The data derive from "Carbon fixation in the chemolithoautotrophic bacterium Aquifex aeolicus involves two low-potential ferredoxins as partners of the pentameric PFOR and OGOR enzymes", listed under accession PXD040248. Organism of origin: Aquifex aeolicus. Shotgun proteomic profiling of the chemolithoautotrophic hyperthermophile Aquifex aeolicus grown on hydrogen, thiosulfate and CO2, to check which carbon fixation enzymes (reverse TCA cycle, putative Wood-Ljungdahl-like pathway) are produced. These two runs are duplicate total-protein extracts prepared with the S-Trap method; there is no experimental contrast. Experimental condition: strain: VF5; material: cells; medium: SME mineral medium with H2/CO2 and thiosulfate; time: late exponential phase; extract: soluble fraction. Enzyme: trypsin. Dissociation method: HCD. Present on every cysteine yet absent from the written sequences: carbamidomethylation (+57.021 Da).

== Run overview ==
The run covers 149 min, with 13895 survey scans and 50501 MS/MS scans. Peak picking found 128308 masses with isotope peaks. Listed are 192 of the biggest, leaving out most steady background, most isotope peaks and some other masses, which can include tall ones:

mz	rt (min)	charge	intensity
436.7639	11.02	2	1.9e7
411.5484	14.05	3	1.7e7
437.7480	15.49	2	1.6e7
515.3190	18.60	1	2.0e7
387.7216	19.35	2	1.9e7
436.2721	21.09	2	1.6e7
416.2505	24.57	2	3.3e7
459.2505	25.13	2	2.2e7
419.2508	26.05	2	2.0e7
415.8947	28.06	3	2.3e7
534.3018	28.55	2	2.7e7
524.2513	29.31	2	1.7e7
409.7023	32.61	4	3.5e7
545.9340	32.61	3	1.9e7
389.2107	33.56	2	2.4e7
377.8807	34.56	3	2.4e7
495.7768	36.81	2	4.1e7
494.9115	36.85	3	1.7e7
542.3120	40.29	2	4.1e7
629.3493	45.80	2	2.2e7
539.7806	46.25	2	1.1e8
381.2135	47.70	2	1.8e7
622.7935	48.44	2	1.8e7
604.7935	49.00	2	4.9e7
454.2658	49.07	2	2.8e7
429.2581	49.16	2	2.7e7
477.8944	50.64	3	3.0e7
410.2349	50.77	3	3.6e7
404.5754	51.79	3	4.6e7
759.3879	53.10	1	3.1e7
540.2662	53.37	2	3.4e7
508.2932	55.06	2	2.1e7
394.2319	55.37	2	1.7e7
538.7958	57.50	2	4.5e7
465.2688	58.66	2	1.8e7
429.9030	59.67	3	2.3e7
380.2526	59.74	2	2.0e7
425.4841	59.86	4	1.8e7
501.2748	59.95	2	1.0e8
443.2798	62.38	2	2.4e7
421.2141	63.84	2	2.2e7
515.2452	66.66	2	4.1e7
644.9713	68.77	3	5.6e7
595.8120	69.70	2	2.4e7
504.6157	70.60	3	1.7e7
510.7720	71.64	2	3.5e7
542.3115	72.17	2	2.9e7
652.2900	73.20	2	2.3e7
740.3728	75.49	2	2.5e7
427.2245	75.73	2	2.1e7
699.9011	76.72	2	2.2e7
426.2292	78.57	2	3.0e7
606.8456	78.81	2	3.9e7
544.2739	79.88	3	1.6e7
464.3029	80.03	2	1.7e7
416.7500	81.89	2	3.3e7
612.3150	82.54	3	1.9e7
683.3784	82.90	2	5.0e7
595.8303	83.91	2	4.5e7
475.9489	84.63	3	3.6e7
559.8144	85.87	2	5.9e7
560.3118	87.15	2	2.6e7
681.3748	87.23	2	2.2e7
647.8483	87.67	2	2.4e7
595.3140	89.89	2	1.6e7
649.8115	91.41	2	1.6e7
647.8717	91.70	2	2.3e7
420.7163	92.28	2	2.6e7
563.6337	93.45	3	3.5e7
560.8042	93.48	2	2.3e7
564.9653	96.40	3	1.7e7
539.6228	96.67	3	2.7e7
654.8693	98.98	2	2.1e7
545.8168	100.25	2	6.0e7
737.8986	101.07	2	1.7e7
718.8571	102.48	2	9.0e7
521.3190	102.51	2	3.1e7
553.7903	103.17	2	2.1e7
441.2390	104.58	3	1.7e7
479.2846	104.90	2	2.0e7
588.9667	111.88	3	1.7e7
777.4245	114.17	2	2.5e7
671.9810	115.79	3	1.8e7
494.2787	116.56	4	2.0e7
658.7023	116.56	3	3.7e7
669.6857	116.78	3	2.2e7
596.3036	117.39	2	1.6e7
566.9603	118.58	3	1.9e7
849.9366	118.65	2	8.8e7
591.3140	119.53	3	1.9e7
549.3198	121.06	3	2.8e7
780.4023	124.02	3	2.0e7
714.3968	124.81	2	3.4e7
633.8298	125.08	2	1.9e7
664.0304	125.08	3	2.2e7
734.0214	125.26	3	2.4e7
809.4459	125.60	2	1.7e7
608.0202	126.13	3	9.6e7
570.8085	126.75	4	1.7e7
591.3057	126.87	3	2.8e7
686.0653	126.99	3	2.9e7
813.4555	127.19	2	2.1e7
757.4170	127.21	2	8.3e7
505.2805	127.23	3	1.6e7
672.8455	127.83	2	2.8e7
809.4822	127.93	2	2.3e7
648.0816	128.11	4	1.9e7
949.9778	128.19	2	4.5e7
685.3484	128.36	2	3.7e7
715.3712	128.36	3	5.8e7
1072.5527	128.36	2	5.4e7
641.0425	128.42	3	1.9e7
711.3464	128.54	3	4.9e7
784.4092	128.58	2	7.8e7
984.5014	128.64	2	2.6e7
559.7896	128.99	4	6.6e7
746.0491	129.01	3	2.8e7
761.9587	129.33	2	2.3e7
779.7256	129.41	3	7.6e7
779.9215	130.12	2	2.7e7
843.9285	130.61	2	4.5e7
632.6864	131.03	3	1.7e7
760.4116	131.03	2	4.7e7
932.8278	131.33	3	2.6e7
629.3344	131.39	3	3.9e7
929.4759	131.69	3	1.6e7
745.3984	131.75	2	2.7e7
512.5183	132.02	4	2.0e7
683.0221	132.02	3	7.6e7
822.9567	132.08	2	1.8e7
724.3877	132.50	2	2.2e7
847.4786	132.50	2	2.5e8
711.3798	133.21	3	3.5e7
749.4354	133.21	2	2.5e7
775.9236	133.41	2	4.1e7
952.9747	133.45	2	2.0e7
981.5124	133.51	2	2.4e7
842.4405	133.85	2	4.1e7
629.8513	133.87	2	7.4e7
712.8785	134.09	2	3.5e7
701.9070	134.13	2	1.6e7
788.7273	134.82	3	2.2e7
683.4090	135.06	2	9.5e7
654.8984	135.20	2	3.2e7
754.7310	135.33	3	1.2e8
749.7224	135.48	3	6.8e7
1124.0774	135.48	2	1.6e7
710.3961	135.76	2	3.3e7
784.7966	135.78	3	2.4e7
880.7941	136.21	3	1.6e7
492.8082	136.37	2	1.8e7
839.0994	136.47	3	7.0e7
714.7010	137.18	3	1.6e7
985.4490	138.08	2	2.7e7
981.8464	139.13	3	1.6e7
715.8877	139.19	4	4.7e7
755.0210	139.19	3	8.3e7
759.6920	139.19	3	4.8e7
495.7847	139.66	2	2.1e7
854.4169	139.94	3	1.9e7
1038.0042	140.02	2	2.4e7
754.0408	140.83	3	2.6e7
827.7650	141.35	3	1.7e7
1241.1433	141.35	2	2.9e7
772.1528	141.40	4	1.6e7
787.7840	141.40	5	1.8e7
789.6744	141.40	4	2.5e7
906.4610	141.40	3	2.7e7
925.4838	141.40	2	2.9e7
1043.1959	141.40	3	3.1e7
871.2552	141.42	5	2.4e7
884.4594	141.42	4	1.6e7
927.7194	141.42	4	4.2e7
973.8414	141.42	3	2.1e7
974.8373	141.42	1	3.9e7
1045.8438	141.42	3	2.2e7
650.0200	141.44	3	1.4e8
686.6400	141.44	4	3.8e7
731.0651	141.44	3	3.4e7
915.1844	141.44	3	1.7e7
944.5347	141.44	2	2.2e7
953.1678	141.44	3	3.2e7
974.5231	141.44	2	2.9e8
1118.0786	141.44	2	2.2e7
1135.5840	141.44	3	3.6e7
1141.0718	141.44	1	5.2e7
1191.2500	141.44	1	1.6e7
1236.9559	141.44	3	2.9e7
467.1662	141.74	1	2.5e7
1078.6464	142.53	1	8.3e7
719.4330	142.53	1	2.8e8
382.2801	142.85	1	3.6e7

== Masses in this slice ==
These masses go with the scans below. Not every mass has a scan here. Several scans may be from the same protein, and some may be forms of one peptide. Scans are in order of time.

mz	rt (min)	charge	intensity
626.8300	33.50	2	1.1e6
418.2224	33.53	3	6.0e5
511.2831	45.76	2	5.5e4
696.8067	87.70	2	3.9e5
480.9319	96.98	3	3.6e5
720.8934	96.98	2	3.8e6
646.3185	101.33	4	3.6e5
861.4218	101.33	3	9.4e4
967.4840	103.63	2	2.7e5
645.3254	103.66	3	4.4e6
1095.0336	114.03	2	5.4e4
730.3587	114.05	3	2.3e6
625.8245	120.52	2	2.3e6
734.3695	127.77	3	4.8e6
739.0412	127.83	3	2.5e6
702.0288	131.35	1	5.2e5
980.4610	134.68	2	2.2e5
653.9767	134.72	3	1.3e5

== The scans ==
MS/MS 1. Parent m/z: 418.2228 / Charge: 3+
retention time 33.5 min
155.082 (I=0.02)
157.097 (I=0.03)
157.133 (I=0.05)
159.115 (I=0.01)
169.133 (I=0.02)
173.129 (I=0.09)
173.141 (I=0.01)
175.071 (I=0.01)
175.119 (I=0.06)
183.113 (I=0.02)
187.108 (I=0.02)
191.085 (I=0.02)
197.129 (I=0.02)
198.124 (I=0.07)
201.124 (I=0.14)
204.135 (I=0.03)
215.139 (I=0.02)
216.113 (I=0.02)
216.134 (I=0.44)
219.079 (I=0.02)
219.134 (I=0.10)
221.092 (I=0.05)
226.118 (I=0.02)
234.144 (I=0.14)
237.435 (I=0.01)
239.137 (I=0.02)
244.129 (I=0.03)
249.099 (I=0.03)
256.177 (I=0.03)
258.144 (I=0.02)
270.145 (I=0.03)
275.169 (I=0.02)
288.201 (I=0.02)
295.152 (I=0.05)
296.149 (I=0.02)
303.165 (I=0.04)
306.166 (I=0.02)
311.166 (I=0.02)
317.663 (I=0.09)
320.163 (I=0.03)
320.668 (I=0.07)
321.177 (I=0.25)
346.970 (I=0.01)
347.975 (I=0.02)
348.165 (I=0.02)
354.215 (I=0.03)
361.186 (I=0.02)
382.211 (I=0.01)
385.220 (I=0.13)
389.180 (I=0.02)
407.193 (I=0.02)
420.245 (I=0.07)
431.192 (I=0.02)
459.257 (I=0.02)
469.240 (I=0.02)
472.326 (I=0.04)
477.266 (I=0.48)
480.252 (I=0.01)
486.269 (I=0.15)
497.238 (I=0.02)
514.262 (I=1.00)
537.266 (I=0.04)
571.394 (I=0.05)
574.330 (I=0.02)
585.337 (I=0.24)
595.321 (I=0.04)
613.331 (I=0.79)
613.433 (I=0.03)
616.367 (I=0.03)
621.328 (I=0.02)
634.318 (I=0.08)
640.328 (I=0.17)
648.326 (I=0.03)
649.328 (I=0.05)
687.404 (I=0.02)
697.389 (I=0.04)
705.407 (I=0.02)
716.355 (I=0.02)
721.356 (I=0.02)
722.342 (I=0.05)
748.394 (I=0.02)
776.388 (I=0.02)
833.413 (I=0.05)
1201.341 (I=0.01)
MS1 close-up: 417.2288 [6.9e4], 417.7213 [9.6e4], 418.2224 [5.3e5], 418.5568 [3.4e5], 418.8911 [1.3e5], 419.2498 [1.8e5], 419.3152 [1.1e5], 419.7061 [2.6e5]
Best hit: RVEEVYGVSKS
Assignment confidence: 0.99
Runners-up: none found
Protein: Uncharacterized protein (aq_374, O66697)
Identified fragments:
* 234.144 = y2
* 321.177 = y3
* 420.245 = y4
* 477.266 = y5
* 239.137 = y5^2
* 640.328 = y6
* 320.668 = y6^2
* 256.177 = b2
* 385.220 = b3
* 514.262 = b4
* 613.331 = b5
* 776.388 = b6
* 833.413 = b7
* 216.134 = y2-H2O
* 303.165 = y3-H2O
* 459.257 = y5-H2O
* 497.238 = b4-NH3
* 595.321 = b5-H2O
* 486.269 = a4
* 585.337 = a5
* 748.394 = a6
* 157.097 = internal-GV
* 159.115 = internal-VS-CO
* 187.108 = internal-VS
* 221.092 = internal-YG
* 226.118 = internal-GVS-H2O
* 244.129 = internal-GVS
* 320.163 = internal-VYG
* 407.193 = internal-YGVS

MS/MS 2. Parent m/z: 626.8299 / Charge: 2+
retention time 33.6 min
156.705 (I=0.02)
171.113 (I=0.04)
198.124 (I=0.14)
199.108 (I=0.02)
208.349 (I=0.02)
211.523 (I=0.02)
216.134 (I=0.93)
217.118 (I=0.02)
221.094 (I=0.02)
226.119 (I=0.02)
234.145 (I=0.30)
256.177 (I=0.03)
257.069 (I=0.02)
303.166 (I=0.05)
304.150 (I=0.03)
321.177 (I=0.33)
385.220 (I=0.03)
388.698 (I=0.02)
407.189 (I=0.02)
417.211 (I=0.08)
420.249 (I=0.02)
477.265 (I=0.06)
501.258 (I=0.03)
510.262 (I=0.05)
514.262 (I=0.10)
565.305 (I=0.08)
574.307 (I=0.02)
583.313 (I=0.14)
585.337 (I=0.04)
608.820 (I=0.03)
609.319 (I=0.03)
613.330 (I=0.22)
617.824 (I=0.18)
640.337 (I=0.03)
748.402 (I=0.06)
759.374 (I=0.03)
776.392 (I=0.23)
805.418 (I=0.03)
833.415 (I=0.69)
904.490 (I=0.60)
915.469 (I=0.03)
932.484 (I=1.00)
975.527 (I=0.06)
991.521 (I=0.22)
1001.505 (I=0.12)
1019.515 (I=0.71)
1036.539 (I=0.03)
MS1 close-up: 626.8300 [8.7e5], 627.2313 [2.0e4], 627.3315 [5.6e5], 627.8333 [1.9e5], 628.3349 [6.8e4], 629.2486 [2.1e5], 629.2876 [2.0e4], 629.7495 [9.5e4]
The same neutral mass as scan 1, in a different charge state and at about the same time. Recurring here: that scan's b5, b6, b7, y2, y3, y4, y5 and y6.
Best hit: RVEEVYGVSKS
Assignment confidence: 0.99
Runners-up: none found
Protein: Uncharacterized protein (aq_374, O66697)
Identified fragments:
* 234.145 = y2
* 321.177 = y3
* 420.249 = y4
* 477.265 = y5
* 640.337 = y6
* 256.177 = b2
* 385.220 = b3
* 514.262 = b4
* 613.330 = b5
* 776.392 = b6
* 388.698 = b6^2
* 833.415 = b7
* 417.211 = b7^2
* 932.484 = b8
* 1019.515 = b9
* 510.262 = b9^2
* 574.307 = b10^2
* 216.134 = y2-H2O
* 217.118 = y2-NH3
* 303.166 = y3-H2O
* 304.150 = y3-NH3
* 759.374 = b6-NH3
* 1001.505 = b9-H2O
* 501.258 = b9-H2O^2
* 565.305 = b10-H2O^2
* 585.337 = a5
* 748.402 = a6
* 805.418 = a7
* 904.490 = a8
* 991.521 = a9
* 617.824 = p-H2O^2
* 221.094 = internal-YG

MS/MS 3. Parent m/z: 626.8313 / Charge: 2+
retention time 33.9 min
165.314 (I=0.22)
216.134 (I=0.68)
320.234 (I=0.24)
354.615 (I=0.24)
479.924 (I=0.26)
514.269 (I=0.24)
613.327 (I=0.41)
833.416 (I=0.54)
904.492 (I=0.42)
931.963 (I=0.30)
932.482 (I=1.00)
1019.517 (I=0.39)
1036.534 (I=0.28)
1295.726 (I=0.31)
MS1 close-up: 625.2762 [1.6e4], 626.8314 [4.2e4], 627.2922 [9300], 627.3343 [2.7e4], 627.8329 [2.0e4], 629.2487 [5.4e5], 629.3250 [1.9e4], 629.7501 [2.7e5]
The same neutral mass as scan 1, at another charge and at about the same time. Recurring here: scan 1's b4, b5 and b7.
Best hit: RVEEVYGVSKS
Assignment confidence: 0.99
Runners-up: none found
Protein: Uncharacterized protein (aq_374, O66697)
Identified fragments:
* 514.269 = b4
* 613.327 = b5
* 833.416 = b7
* 932.482 = b8
* 1019.517 = b9
* 216.134 = y2-H2O
* 904.492 = a8

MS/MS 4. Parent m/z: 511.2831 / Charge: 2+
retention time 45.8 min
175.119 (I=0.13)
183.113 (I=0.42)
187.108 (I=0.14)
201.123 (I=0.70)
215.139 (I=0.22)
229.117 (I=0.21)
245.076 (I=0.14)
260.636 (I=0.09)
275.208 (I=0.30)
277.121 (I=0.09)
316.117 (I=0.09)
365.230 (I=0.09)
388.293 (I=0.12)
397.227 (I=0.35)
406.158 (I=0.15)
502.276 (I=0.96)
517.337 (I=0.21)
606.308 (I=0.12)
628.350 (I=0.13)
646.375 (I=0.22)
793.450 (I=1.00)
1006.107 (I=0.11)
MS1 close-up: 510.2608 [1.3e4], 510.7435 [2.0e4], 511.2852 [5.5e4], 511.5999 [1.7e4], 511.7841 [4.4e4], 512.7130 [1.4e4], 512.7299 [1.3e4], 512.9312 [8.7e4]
Best hit: EVFEELKK
Assignment confidence: 0.99
Runners-up: none found
Protein: Uncharacterized protein (aq_374, O66697)
Identified fragments:
* 275.208 = y2
* 388.293 = y3
* 517.337 = y4
* 646.375 = y5
* 793.450 = y6
* 397.227 = y6^2
* 229.117 = b2
* 201.123 = a2
* 502.276 = p-H2O^2
* 277.121 = internal-FE

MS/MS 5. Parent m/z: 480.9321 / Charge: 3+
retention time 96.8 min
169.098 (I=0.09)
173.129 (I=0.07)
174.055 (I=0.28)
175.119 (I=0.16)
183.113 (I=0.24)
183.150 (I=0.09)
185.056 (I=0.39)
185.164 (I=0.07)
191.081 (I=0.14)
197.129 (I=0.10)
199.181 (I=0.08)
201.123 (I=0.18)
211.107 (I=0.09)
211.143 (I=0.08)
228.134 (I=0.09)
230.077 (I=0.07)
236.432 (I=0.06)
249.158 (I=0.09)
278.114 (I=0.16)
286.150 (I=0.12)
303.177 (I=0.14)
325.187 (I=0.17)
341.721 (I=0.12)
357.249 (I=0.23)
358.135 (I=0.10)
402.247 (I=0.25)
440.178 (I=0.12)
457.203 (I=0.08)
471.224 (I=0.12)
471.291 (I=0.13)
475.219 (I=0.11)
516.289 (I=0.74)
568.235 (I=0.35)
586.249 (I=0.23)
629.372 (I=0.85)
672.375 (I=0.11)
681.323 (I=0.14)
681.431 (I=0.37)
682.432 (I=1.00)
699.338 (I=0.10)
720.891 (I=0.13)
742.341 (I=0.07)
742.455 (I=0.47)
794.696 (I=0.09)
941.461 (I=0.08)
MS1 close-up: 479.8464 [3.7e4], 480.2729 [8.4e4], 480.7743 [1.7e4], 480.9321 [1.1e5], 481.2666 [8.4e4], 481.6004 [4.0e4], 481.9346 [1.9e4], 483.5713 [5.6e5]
Best hit: EVDNQLLLNVQR
Assignment confidence: 0.99
Runners-up: none found
Protein: Uncharacterized protein (aq_374, O66697)
Identified fragments:
* 175.119 = y1
* 303.177 = y2
* 402.247 = y3
* 516.289 = y4
* 629.372 = y5
* 742.455 = y6
* 586.249 = b5
* 699.338 = b6
* 286.150 = y2-NH3
* 211.107 = b2-H2O
* 440.178 = b4-H2O
* 568.235 = b5-H2O
* 681.323 = b6-H2O
* 201.123 = a2
* 720.891 = p^2
* 228.134 = internal-LN
* 230.077 = internal-DN
* 358.135 = internal-DNQ
* 457.203 = internal-VDNQ
* 471.224 = internal-DNQL

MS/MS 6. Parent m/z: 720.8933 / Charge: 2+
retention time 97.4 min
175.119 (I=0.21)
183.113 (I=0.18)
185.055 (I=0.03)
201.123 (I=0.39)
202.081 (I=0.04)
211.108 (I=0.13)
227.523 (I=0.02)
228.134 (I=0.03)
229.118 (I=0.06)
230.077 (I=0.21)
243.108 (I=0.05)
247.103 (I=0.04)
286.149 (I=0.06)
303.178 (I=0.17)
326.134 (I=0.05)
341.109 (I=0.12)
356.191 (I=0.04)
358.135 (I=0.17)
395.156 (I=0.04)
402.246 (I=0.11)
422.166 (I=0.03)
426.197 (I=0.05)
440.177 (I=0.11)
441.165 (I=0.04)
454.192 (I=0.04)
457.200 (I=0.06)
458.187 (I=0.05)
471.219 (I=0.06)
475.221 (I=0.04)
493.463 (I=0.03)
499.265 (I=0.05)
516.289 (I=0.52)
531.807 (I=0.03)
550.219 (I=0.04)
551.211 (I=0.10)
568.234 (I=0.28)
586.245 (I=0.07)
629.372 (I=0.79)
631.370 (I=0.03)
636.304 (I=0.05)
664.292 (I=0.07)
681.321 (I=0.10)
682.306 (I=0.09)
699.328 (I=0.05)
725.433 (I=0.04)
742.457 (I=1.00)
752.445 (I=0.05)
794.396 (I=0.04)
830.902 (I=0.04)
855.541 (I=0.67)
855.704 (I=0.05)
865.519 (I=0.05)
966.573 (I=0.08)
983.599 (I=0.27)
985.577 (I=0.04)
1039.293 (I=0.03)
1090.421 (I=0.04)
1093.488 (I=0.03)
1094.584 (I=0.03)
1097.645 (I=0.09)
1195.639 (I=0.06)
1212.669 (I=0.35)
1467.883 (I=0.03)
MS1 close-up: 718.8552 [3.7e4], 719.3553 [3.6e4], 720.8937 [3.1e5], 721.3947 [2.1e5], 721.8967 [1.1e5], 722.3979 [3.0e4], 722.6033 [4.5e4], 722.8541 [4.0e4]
The same neutral mass as scan 5, at another charge. Recurring here: that scan's b5, b6, y1, y2, y3, y4, y5 and y6.
Best hit: EVDNQLLLNVQR
Assignment confidence: 0.99
Runners-up: none found
Protein: Uncharacterized protein (aq_374, O66697)
Identified fragments:
* 175.119 = y1
* 303.178 = y2
* 402.246 = y3
* 516.289 = y4
* 629.372 = y5
* 742.457 = y6
* 855.541 = y7
* 983.599 = y8
* 1097.645 = y9
* 1212.669 = y10
* 229.118 = b2
* 458.187 = b4
* 586.245 = b5
* 699.328 = b6
* 286.149 = y2-NH3
* 499.265 = y4-NH3
* 725.433 = y6-NH3
* 966.573 = y8-NH3
* 1195.639 = y10-NH3
* 211.108 = b2-H2O
* 326.134 = b3-H2O
* 440.177 = b4-H2O
* 441.165 = b4-NH3
* 568.234 = b5-H2O
* 681.321 = b6-H2O
* 682.306 = b6-NH3
* 794.396 = b7-H2O
* 201.123 = a2
* 202.081 = internal-DN-CO
* 228.134 = internal-LN
* 230.077 = internal-DN
* 243.108 = internal-NQ
* 356.191 = internal-NQL
* 358.135 = internal-DNQ
* 457.200 = internal-VDNQ
* 471.219 = internal-DNQL

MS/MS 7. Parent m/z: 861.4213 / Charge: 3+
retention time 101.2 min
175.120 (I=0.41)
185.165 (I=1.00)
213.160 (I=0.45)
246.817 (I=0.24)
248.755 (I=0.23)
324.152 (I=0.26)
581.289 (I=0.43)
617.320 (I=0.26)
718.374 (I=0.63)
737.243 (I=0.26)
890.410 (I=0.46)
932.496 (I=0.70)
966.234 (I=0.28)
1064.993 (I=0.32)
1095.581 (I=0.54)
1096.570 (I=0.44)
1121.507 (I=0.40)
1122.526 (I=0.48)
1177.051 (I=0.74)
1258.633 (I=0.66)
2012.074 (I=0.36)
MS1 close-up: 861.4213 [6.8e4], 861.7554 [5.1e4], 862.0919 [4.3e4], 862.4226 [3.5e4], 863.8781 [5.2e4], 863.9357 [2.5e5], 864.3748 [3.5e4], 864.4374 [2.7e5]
Best hit: IVQTEQHTSHYYYTLTVDLDR
Assignment confidence: 0.90
Runners-up: none found
Protein: Uncharacterized protein (aq_374, O66697)
Identified fragments:
* 175.120 = y1
* 617.320 = y5
* 718.374 = y6
* 932.496 = y8
* 1095.581 = y9
* 1258.633 = y10
* 1121.507 = y18^2
* 213.160 = b2
* 581.289 = b10^2
* 1177.051 = y19-NH3^2
* 185.165 = a2

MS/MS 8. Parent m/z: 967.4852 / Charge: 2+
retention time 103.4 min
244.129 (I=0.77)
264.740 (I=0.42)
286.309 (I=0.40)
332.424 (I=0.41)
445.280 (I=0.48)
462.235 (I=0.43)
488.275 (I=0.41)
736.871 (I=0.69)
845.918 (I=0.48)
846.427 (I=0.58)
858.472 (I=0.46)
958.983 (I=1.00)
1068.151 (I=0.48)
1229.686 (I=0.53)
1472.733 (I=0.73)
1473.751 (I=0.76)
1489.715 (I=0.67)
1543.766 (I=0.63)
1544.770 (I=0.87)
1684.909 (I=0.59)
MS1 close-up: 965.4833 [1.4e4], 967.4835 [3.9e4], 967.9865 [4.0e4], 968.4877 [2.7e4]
Best hit: SGVFANEEEIRQELNAK
Assignment confidence: 0.90
Runners-up: none found
Protein: Uncharacterized protein (aq_374, O66697)
Identified fragments:
* 445.280 = y4
* 858.472 = y7
* 1472.733 = y12
* 736.871 = y12^2
* 1543.766 = y13
* 845.918 = y14^2
* 244.129 = b3
* 462.235 = b5
* 1489.715 = b13
* 958.983 = p-NH3^2
* 846.427 = y14^2 iso1
* 1544.770 = y13 iso1

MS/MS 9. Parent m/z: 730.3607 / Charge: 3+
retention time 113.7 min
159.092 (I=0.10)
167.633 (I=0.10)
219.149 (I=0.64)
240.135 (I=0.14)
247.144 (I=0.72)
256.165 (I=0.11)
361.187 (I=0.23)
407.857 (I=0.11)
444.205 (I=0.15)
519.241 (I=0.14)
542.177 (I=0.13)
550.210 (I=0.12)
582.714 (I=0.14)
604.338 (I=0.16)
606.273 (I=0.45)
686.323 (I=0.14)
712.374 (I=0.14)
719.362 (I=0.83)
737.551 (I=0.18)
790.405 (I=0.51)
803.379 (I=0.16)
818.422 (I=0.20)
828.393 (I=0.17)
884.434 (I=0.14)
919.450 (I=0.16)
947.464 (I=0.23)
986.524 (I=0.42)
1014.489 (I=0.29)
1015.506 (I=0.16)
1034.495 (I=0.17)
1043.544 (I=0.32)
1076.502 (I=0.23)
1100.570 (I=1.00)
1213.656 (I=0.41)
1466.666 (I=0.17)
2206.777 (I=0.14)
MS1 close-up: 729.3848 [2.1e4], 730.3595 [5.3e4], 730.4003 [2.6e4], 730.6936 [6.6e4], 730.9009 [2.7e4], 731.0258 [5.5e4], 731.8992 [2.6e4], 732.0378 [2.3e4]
Best hit: VGVWEKEEGVEEVLSNEEK
Assignment confidence: 0.90
Runners-up: none found
Protein: Uncharacterized protein (aq_374, O66697)
Identified fragments:
* 519.241 = y4
* 606.273 = y5
* 719.362 = y6
* 818.422 = y7
* 947.464 = y8
* 1076.502 = y9
* 256.165 = b3
* 1014.489 = b9
* 686.323 = b12^2
* 884.434 = b16-NH3^2
* 444.205 = internal-KEEG
* 159.092 = W immonium
Likely also present: FVIGGPVADTGLTGR, 2+, precursor 730.40. Ions: b2 247.144, y6 604.338, y8 790.405, y10 986.524, y11 1043.544, y12 1100.570, y13 1213.656

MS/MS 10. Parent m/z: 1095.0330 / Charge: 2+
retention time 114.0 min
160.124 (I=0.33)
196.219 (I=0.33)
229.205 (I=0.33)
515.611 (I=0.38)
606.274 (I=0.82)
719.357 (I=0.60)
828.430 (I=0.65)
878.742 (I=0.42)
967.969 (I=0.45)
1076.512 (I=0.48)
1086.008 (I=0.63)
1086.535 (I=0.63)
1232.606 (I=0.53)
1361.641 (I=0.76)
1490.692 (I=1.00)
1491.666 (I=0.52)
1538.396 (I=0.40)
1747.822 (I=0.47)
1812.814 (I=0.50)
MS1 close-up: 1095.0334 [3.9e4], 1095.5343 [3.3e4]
The same neutral mass as scan 9, in a different charge state and at about the same time. Recurring here: scan 9's y5, y6 and y9.
Best hit: VGVWEKEEGVEEVLSNEEK
Assignment confidence: 0.90
Runners-up: none found
Protein: Uncharacterized protein (aq_374, O66697)
Identified fragments:
* 606.274 = y5
* 719.357 = y6
* 1076.512 = y9
* 1232.606 = y11
* 1361.641 = y12
* 1490.692 = y13
* 1747.822 = y15
* 828.430 = b7
* 1086.535 = p-NH3^2

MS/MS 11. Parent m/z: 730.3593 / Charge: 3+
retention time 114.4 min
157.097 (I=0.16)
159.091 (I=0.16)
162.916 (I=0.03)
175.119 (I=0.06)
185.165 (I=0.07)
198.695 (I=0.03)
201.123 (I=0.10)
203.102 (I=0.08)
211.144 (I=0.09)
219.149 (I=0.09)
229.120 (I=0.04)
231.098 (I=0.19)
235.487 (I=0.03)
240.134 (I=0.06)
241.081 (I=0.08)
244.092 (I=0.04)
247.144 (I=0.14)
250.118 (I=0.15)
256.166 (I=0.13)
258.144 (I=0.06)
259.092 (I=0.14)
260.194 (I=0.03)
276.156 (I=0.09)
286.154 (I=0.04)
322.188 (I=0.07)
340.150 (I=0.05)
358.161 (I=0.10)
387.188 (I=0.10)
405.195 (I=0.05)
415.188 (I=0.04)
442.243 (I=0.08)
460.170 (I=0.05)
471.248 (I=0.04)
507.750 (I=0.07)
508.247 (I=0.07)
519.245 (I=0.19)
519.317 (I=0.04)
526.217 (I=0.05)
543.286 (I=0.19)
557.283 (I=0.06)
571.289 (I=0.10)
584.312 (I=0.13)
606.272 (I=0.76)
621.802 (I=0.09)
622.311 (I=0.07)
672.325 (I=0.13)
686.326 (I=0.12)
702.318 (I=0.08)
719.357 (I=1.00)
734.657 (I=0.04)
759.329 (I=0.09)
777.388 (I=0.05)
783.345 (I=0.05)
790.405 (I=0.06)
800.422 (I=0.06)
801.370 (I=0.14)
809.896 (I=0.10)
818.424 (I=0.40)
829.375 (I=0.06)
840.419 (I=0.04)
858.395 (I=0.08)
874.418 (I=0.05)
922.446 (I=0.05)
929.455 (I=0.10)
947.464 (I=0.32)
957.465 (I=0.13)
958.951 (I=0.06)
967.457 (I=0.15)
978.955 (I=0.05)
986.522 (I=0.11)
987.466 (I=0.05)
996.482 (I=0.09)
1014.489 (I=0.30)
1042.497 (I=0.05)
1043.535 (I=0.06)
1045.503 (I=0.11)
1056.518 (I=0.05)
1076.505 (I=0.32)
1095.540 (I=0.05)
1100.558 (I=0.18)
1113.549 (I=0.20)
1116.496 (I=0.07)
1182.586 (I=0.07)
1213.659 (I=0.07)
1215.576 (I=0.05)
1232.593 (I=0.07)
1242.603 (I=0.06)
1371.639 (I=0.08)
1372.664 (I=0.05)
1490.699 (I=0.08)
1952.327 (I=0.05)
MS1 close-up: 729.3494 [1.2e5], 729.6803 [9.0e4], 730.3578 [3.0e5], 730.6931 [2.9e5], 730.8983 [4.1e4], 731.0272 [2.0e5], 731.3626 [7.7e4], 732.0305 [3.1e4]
Same precursor as scan 9. Shared peaks include scan 9's b9, b12^2, y4, y5, y6, y7, y8 and y9.
Best hit: VGVWEKEEGVEEVLSNEEK
Assignment confidence: 0.99
Runners-up: none found
Protein: Uncharacterized protein (aq_374, O66697)
Identified fragments:
* 276.156 = y2
* 405.195 = y3
* 203.102 = y3^2
* 519.245 = y4
* 606.272 = y5
* 719.357 = y6
* 818.424 = y7
* 947.464 = y8
* 1076.505 = y9
* 1232.593 = y11
* 1490.699 = y13
* 809.896 = y14^2
* 874.418 = y15^2
* 967.457 = y16^2
* 1045.503 = y18^2
* 157.097 = b2
* 256.166 = b3
* 442.243 = b4
* 571.289 = b5
* 957.465 = b8
* 1014.489 = b9
* 507.750 = b9^2
* 1113.549 = b10
* 557.283 = b10^2
* 1242.603 = b11
* 621.802 = b11^2
* 1371.639 = b12
* 686.326 = b12^2
* 258.144 = y2-H2O
* 387.188 = y3-H2O
* 702.318 = y6-NH3
* 800.422 = y7-H2O
* 929.455 = y8-H2O
* 1215.576 = y11-NH3
* 672.325 = y12-H2O^2
* 801.370 = y14-NH3^2
* 958.951 = y16-NH3^2
* 996.482 = b9-H2O
* 1095.540 = b10-H2O
* 201.123 = internal-LS
* 229.120 = internal-VE
* 231.098 = internal-EE-CO
* 241.081 = internal-EE-H2O
* 244.092 = internal-NE
* 259.092 = internal-EE
* 286.154 = internal-VW
* 340.150 = internal-VEE-H2O
* 358.161 = internal-VEE
* 460.170 = internal-SNEE
* 471.248 = internal-EEVL
* 159.091 = W immonium
* 508.247 = b9^2 iso1

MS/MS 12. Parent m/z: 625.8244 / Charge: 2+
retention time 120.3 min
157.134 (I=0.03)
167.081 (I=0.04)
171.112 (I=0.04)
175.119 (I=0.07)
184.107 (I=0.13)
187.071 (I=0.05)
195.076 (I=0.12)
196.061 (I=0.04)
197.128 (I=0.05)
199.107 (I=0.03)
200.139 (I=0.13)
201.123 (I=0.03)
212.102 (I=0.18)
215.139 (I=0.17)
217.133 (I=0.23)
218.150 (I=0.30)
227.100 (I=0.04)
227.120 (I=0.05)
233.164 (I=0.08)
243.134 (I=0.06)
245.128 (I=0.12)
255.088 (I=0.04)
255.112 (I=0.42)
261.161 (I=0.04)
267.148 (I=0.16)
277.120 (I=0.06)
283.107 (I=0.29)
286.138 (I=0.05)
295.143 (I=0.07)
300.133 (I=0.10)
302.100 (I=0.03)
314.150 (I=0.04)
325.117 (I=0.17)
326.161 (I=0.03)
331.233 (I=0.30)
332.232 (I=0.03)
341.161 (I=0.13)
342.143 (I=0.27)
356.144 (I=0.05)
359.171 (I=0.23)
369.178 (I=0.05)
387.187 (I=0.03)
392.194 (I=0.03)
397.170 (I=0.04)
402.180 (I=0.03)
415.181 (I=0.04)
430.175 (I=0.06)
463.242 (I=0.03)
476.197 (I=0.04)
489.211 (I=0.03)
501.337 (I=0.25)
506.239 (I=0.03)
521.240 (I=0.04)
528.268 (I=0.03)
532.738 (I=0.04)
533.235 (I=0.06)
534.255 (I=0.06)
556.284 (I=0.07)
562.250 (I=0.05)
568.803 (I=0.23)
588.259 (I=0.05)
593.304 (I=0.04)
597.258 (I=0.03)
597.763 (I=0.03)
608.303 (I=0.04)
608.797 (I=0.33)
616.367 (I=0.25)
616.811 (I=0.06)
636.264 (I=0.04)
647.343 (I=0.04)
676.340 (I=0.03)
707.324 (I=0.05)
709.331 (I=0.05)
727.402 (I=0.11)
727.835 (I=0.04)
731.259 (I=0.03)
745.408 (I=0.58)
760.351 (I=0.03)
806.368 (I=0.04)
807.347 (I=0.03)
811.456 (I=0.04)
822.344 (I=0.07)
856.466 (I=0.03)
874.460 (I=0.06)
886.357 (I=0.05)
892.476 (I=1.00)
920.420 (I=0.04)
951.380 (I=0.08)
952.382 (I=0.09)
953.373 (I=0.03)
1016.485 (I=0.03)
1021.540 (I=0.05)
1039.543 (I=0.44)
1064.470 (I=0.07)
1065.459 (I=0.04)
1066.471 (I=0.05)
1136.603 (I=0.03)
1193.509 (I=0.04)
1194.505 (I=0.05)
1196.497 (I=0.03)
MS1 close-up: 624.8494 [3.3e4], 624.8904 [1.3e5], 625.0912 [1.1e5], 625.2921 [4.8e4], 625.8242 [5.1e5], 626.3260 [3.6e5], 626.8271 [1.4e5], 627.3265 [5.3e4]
Best hit: NPFFEDGILAK
Assignment confidence: 0.99
Runners-up: none found
Protein: Uncharacterized protein (aq_374, O66697)
Identified fragments:
* 218.150 = y2
* 331.233 = y3
* 501.337 = y5
* 616.367 = y6
* 745.408 = y7
* 892.476 = y8
* 1039.543 = y9
* 1136.603 = y10
* 568.803 = y10^2
* 212.102 = b2
* 359.171 = b3
* 506.239 = b4
* 920.420 = b8
* 200.139 = y2-H2O
* 201.123 = y2-NH3
* 727.402 = y7-H2O
* 874.460 = y8-H2O
* 1021.540 = y9-H2O
* 195.076 = b2-NH3
* 341.161 = b3-H2O
* 342.143 = b3-NH3
* 489.211 = b4-NH3
* 184.107 = a2
* 171.112 = internal-GI
* 217.133 = internal-PF-CO
* 245.128 = internal-PF
* 267.148 = internal-FF-CO
* 277.120 = internal-FE
* 286.138 = internal-DGI
* 295.143 = internal-FF
* 302.100 = internal-EDG
* 392.194 = internal-PFF
* 415.181 = internal-EDGI
* 521.240 = internal-PFFE
* 636.264 = internal-PFFED

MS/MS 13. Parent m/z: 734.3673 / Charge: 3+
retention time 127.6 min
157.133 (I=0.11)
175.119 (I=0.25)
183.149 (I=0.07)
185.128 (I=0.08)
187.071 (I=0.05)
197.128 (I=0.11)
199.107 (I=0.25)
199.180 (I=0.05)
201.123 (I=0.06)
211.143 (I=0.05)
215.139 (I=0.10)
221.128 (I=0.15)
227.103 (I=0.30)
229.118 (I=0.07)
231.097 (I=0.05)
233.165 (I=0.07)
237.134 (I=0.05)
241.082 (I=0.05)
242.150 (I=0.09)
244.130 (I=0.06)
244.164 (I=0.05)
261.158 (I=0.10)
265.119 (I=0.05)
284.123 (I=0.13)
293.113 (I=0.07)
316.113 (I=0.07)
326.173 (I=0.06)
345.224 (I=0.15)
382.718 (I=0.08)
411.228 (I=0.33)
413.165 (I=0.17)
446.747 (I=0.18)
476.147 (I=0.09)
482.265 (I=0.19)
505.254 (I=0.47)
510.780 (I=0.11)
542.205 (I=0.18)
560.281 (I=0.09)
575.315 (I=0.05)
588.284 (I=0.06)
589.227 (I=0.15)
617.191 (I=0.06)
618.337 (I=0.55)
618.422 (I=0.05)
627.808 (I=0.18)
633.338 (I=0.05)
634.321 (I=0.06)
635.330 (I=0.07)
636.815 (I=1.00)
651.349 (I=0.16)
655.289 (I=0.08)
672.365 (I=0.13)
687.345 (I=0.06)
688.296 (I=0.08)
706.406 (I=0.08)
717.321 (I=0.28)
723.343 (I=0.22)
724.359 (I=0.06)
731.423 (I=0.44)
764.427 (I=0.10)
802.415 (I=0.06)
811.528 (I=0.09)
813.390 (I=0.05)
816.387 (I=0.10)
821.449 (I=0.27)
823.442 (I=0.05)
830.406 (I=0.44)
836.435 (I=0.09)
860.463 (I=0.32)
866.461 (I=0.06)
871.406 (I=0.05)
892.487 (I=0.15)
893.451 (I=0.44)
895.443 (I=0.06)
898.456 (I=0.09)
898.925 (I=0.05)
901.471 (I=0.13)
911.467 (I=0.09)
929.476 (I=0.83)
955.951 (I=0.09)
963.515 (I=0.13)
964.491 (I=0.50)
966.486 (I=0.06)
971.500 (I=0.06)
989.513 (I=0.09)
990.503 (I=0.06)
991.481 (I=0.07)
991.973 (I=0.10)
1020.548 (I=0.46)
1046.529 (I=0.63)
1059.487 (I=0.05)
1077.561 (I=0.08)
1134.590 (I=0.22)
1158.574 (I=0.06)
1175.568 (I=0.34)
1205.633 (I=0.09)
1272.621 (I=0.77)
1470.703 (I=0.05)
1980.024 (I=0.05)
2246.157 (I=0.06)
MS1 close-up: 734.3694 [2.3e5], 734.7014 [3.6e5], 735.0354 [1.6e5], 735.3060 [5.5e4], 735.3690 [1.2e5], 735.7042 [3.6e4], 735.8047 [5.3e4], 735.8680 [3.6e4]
Best hit: LKDCAELVPEGEEILCGIR
Assignment confidence: 0.99
Runners-up: none found
Protein: Uncharacterized protein (aq_374, O66697)
Identified fragments:
* 175.119 = y1
* 345.224 = y3
* 505.254 = y4
* 618.337 = y5
* 731.423 = y6
* 860.463 = y7
* 989.513 = y8
* 1046.529 = y9
* 1175.568 = y10
* 1272.621 = y11
* 636.815 = y11^2
* 588.284 = b5
* 717.321 = b6
* 830.406 = b7
* 929.476 = b8
* 971.500 = y8-H2O
* 627.808 = y11-H2O^2
* 911.467 = b8-H2O
* 560.281 = a5
* 802.415 = a7
* 187.071 = internal-EG
* 197.128 = internal-VP
* 199.107 = internal-PE-CO
* 227.103 = internal-PE
* 244.130 = internal-KD
* 284.123 = internal-PEG
* 316.113 = internal-EGE
* 326.173 = internal-VPE
* 413.165 = internal-PEGE
* 476.147 = internal-DCAE
* 542.205 = internal-PEGEE
* 655.289 = internal-PEGEEI

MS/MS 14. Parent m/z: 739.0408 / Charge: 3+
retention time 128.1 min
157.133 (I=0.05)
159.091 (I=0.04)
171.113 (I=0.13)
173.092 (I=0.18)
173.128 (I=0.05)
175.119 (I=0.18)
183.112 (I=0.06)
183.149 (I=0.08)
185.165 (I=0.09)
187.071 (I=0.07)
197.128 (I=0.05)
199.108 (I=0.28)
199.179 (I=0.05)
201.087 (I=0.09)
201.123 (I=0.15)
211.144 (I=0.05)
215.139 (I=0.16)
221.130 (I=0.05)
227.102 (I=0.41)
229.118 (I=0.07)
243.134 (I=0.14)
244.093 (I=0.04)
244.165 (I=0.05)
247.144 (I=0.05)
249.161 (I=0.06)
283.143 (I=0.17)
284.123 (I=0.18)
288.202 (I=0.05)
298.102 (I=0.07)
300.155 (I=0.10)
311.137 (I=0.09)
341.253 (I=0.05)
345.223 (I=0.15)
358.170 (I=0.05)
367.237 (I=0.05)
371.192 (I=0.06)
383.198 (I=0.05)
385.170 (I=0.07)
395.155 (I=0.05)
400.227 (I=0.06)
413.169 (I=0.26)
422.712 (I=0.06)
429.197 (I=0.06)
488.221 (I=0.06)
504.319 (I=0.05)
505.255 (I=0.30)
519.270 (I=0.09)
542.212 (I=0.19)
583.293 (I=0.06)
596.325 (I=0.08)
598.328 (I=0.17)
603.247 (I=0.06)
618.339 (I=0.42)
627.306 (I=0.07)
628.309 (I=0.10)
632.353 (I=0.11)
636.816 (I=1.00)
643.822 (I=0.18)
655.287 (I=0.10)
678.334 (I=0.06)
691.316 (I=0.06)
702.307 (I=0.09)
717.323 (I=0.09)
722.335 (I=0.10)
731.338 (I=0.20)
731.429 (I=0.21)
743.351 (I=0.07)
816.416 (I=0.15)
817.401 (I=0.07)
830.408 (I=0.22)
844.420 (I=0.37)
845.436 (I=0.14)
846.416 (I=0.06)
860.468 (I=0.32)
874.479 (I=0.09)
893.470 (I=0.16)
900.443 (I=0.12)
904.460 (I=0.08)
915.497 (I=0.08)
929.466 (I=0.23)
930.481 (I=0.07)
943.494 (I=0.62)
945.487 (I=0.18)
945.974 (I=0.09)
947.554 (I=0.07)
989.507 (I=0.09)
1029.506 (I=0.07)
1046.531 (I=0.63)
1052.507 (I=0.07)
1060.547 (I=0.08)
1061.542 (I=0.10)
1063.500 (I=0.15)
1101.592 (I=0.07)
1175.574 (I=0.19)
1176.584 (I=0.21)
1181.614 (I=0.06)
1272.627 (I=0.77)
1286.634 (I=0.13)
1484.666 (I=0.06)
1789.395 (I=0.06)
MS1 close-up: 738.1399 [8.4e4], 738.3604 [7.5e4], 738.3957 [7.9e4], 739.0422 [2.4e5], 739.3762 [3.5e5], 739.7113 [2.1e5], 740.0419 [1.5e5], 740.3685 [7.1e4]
Best hit: LKDCAE[Methyl]LVPEGEEILCGIR
Assignment confidence: 0.40
Runners-up: LKD[Methyl]CAELVPEGEEILCGIR, probability 0.35; LK[Methyl]DCAELVPEGEEILCGIR, probability 0.10
Too few site-determining ions to place the modification firmly.
Protein: Uncharacterized protein (aq_374, O66697)
Identified fragments for the first candidate:
* 175.119 = y1
* 288.202 = y2
* 345.223 = y3
* 505.255 = y4
* 618.339 = y5
* 731.429 = y6
* 860.468 = y7
* 989.507 = y8
* 1046.531 = y9
* 1175.574 = y10
* 1272.627 = y11
* 636.816 = y11^2
* 731.338 = b6
* 844.420 = b7
* 422.712 = b7^2
* 943.494 = b8
* 678.334 = b12^2
* 488.221 = y4-NH3
* 1029.506 = y9-NH3
* 628.309 = y11-NH3^2
* 915.497 = a8
* 171.113 = internal-GI
* 187.071 = internal-EG
* 197.128 = internal-VP
* 199.108 = internal-PE-CO
* 215.139 = internal-EI-CO
* 227.102 = internal-PE
* 243.134 = internal-EI
* 284.123 = internal-PEG
* 413.169 = internal-PEGE
* 429.197 = internal-GEEI
* 542.212 = internal-PEGEE
* 1176.584 = y10 iso1

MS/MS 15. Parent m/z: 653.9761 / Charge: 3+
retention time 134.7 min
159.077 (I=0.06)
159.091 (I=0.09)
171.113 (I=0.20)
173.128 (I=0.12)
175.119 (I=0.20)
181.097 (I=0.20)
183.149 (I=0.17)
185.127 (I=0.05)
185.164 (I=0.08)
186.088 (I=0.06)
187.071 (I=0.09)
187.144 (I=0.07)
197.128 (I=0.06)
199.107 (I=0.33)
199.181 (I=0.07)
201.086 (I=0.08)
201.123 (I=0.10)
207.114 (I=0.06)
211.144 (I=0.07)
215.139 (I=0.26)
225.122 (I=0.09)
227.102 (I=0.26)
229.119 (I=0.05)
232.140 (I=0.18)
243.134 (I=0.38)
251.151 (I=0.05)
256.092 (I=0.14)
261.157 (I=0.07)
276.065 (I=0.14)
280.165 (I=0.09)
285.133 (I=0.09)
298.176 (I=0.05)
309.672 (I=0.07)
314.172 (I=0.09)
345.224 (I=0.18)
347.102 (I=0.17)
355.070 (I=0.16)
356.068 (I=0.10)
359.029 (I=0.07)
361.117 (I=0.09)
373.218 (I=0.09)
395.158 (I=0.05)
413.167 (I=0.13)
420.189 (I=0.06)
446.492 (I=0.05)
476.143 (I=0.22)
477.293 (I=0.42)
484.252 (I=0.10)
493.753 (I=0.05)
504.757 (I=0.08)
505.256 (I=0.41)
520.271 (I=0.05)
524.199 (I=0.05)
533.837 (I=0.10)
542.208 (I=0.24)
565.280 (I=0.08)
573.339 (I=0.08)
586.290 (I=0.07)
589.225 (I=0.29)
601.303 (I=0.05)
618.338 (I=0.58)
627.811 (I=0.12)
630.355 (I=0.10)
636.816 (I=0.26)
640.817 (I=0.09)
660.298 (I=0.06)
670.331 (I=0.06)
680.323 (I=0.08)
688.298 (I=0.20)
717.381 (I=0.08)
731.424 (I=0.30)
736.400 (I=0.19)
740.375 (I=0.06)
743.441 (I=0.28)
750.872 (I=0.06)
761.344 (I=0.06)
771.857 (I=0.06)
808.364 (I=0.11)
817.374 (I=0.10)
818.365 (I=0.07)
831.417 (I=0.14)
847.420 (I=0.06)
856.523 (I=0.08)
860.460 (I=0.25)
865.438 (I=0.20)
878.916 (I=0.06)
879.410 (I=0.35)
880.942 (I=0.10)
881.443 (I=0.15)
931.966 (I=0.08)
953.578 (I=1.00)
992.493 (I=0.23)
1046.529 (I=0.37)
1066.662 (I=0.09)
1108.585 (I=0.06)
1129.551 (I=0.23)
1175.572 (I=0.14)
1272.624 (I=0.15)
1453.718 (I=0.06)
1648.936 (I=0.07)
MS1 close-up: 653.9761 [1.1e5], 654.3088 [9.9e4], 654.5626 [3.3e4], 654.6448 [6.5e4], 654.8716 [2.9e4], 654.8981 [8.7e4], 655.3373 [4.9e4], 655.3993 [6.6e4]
Against scan 13, this peptide measures about 241.17 Da lighter. Recurring here: that scan's y4, y5, y6, y7, y9, y10, y11 and y11^2. Moved by the same mass: that scan's b5 to 347.102 (b3 here), b6 to 476.143 (b4 here), b7 to 589.225 (b5 here), b8 to 688.298 (b6 here).
Best hit: DCAELVPEGEEILCGIR
Assignment confidence: 0.99
Runners-up: none found
Protein: Uncharacterized protein (aq_374, O66697)
Identified fragments:
* 175.119 = y1
* 345.224 = y3
* 505.256 = y4
* 618.338 = y5
* 309.672 = y5^2
* 731.424 = y6
* 860.460 = y7
* 1046.529 = y9
* 1175.572 = y10
* 1272.624 = y11
* 636.816 = y11^2
* 276.065 = b2
* 347.102 = b3
* 476.143 = b4
* 589.225 = b5
* 688.298 = b6
* 627.811 = y11-H2O^2
* 660.298 = a6
* 314.172 = internal-AEL
* 361.117 = internal-CAE
* 413.167 = internal-PEGE
* 542.208 = internal-PEGEE
Likely also present: ELLPILEQVVR, 2+, precursor 654.90. Ions: b2 243.134, y5 630.355, y6 743.441, y7 856.523, y8 953.578, y9 1066.662

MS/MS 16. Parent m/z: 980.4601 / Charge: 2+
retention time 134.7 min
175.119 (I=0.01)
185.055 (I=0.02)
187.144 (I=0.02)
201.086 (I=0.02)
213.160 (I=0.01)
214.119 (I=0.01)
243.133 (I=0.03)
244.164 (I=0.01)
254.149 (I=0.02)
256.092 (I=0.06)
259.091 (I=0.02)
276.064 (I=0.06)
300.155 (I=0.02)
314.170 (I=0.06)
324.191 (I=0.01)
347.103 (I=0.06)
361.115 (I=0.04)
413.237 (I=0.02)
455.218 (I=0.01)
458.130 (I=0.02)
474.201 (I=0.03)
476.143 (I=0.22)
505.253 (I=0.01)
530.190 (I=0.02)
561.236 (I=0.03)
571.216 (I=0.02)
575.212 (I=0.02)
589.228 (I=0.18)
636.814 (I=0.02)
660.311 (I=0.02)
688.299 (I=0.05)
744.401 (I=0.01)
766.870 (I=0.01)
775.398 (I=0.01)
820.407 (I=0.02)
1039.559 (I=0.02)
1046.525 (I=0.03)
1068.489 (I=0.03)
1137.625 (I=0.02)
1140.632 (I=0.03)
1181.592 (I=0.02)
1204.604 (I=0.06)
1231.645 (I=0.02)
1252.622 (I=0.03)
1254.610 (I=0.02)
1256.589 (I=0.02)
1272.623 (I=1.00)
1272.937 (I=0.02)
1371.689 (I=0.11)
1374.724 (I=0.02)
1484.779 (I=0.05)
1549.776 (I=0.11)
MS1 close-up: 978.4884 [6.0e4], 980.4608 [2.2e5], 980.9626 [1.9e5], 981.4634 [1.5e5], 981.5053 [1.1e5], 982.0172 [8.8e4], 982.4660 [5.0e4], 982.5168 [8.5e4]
The same neutral mass as scan 15, in a different charge state and at about the same time. The peaks in common include that scan's b4, b5, b6, y1, y4, y9, y11 and y11^2.
Best hit: DCAELVPEGEEILCGIR
Assignment confidence: 0.99
Runners-up: none found
Protein: Uncharacterized protein (aq_374, O66697)
Identified fragments:
* 175.119 = y1
* 505.253 = y4
* 1046.525 = y9
* 1272.623 = y11
* 636.814 = y11^2
* 1371.689 = y12
* 1484.779 = y13
* 276.064 = b2
* 347.103 = b3
* 476.143 = b4
* 589.228 = b5
* 688.299 = b6
* 1254.610 = y11-H2O
* 458.130 = b4-H2O
* 571.216 = b5-H2O
* 561.236 = a5
* 201.086 = internal-AE
* 213.160 = internal-LV
* 243.133 = internal-EL
* 259.091 = internal-EE
* 314.170 = internal-AEL
* 361.115 = internal-CAE
* 413.237 = internal-AELV
* 474.201 = internal-CAEL

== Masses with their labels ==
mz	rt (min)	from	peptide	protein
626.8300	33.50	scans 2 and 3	RVEEVYGVSKS	Uncharacterized protein (O66697)
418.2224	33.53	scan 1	RVEEVYGVSKS	Uncharacterized protein (O66697)
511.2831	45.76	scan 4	EVFEELKK	Uncharacterized protein (O66697)
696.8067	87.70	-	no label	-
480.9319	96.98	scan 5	EVDNQLLLNVQR	Uncharacterized protein (O66697)
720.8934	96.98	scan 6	EVDNQLLLNVQR	Uncharacterized protein (O66697)
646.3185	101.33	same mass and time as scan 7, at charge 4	IVQTEQHTSHYYYTLTVDLDR	Uncharacterized protein (O66697)
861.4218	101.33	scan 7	IVQTEQHTSHYYYTLTVDLDR	Uncharacterized protein (O66697)
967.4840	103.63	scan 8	SGVFANEEEIRQELNAK	Uncharacterized protein (O66697)
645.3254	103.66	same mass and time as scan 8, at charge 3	SGVFANEEEIRQELNAK	Uncharacterized protein (O66697)
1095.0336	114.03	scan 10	VGVWEKEEGVEEVLSNEEK	Uncharacterized protein (O66697)
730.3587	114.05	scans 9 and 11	VGVWEKEEGVEEVLSNEEK	Uncharacterized protein (O66697)
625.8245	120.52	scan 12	NPFFEDGILAK	Uncharacterized protein (O66697)
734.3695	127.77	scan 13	LKDCAELVPEGEEILCGIR	Uncharacterized protein (O66697)
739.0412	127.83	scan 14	LKDCAE[Methyl]LVPEGEEILCGIR (site uncertain)	Uncharacterized protein (O66697)
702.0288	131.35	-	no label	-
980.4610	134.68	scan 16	DCAELVPEGEEILCGIR	Uncharacterized protein (O66697)
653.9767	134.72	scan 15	DCAELVPEGEEILCGIR	Uncharacterized protein (O66697)

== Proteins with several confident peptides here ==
- Scans 1, 2, 3, 4, 5, 6, 7, 8, 9, 10, 11, 12, 13, 14, 15 and 16: 9 peptides of Uncharacterized protein (aq_374, O66697). These scans cover residues 199-238, 277-335 and 339-357 of its 357 residues.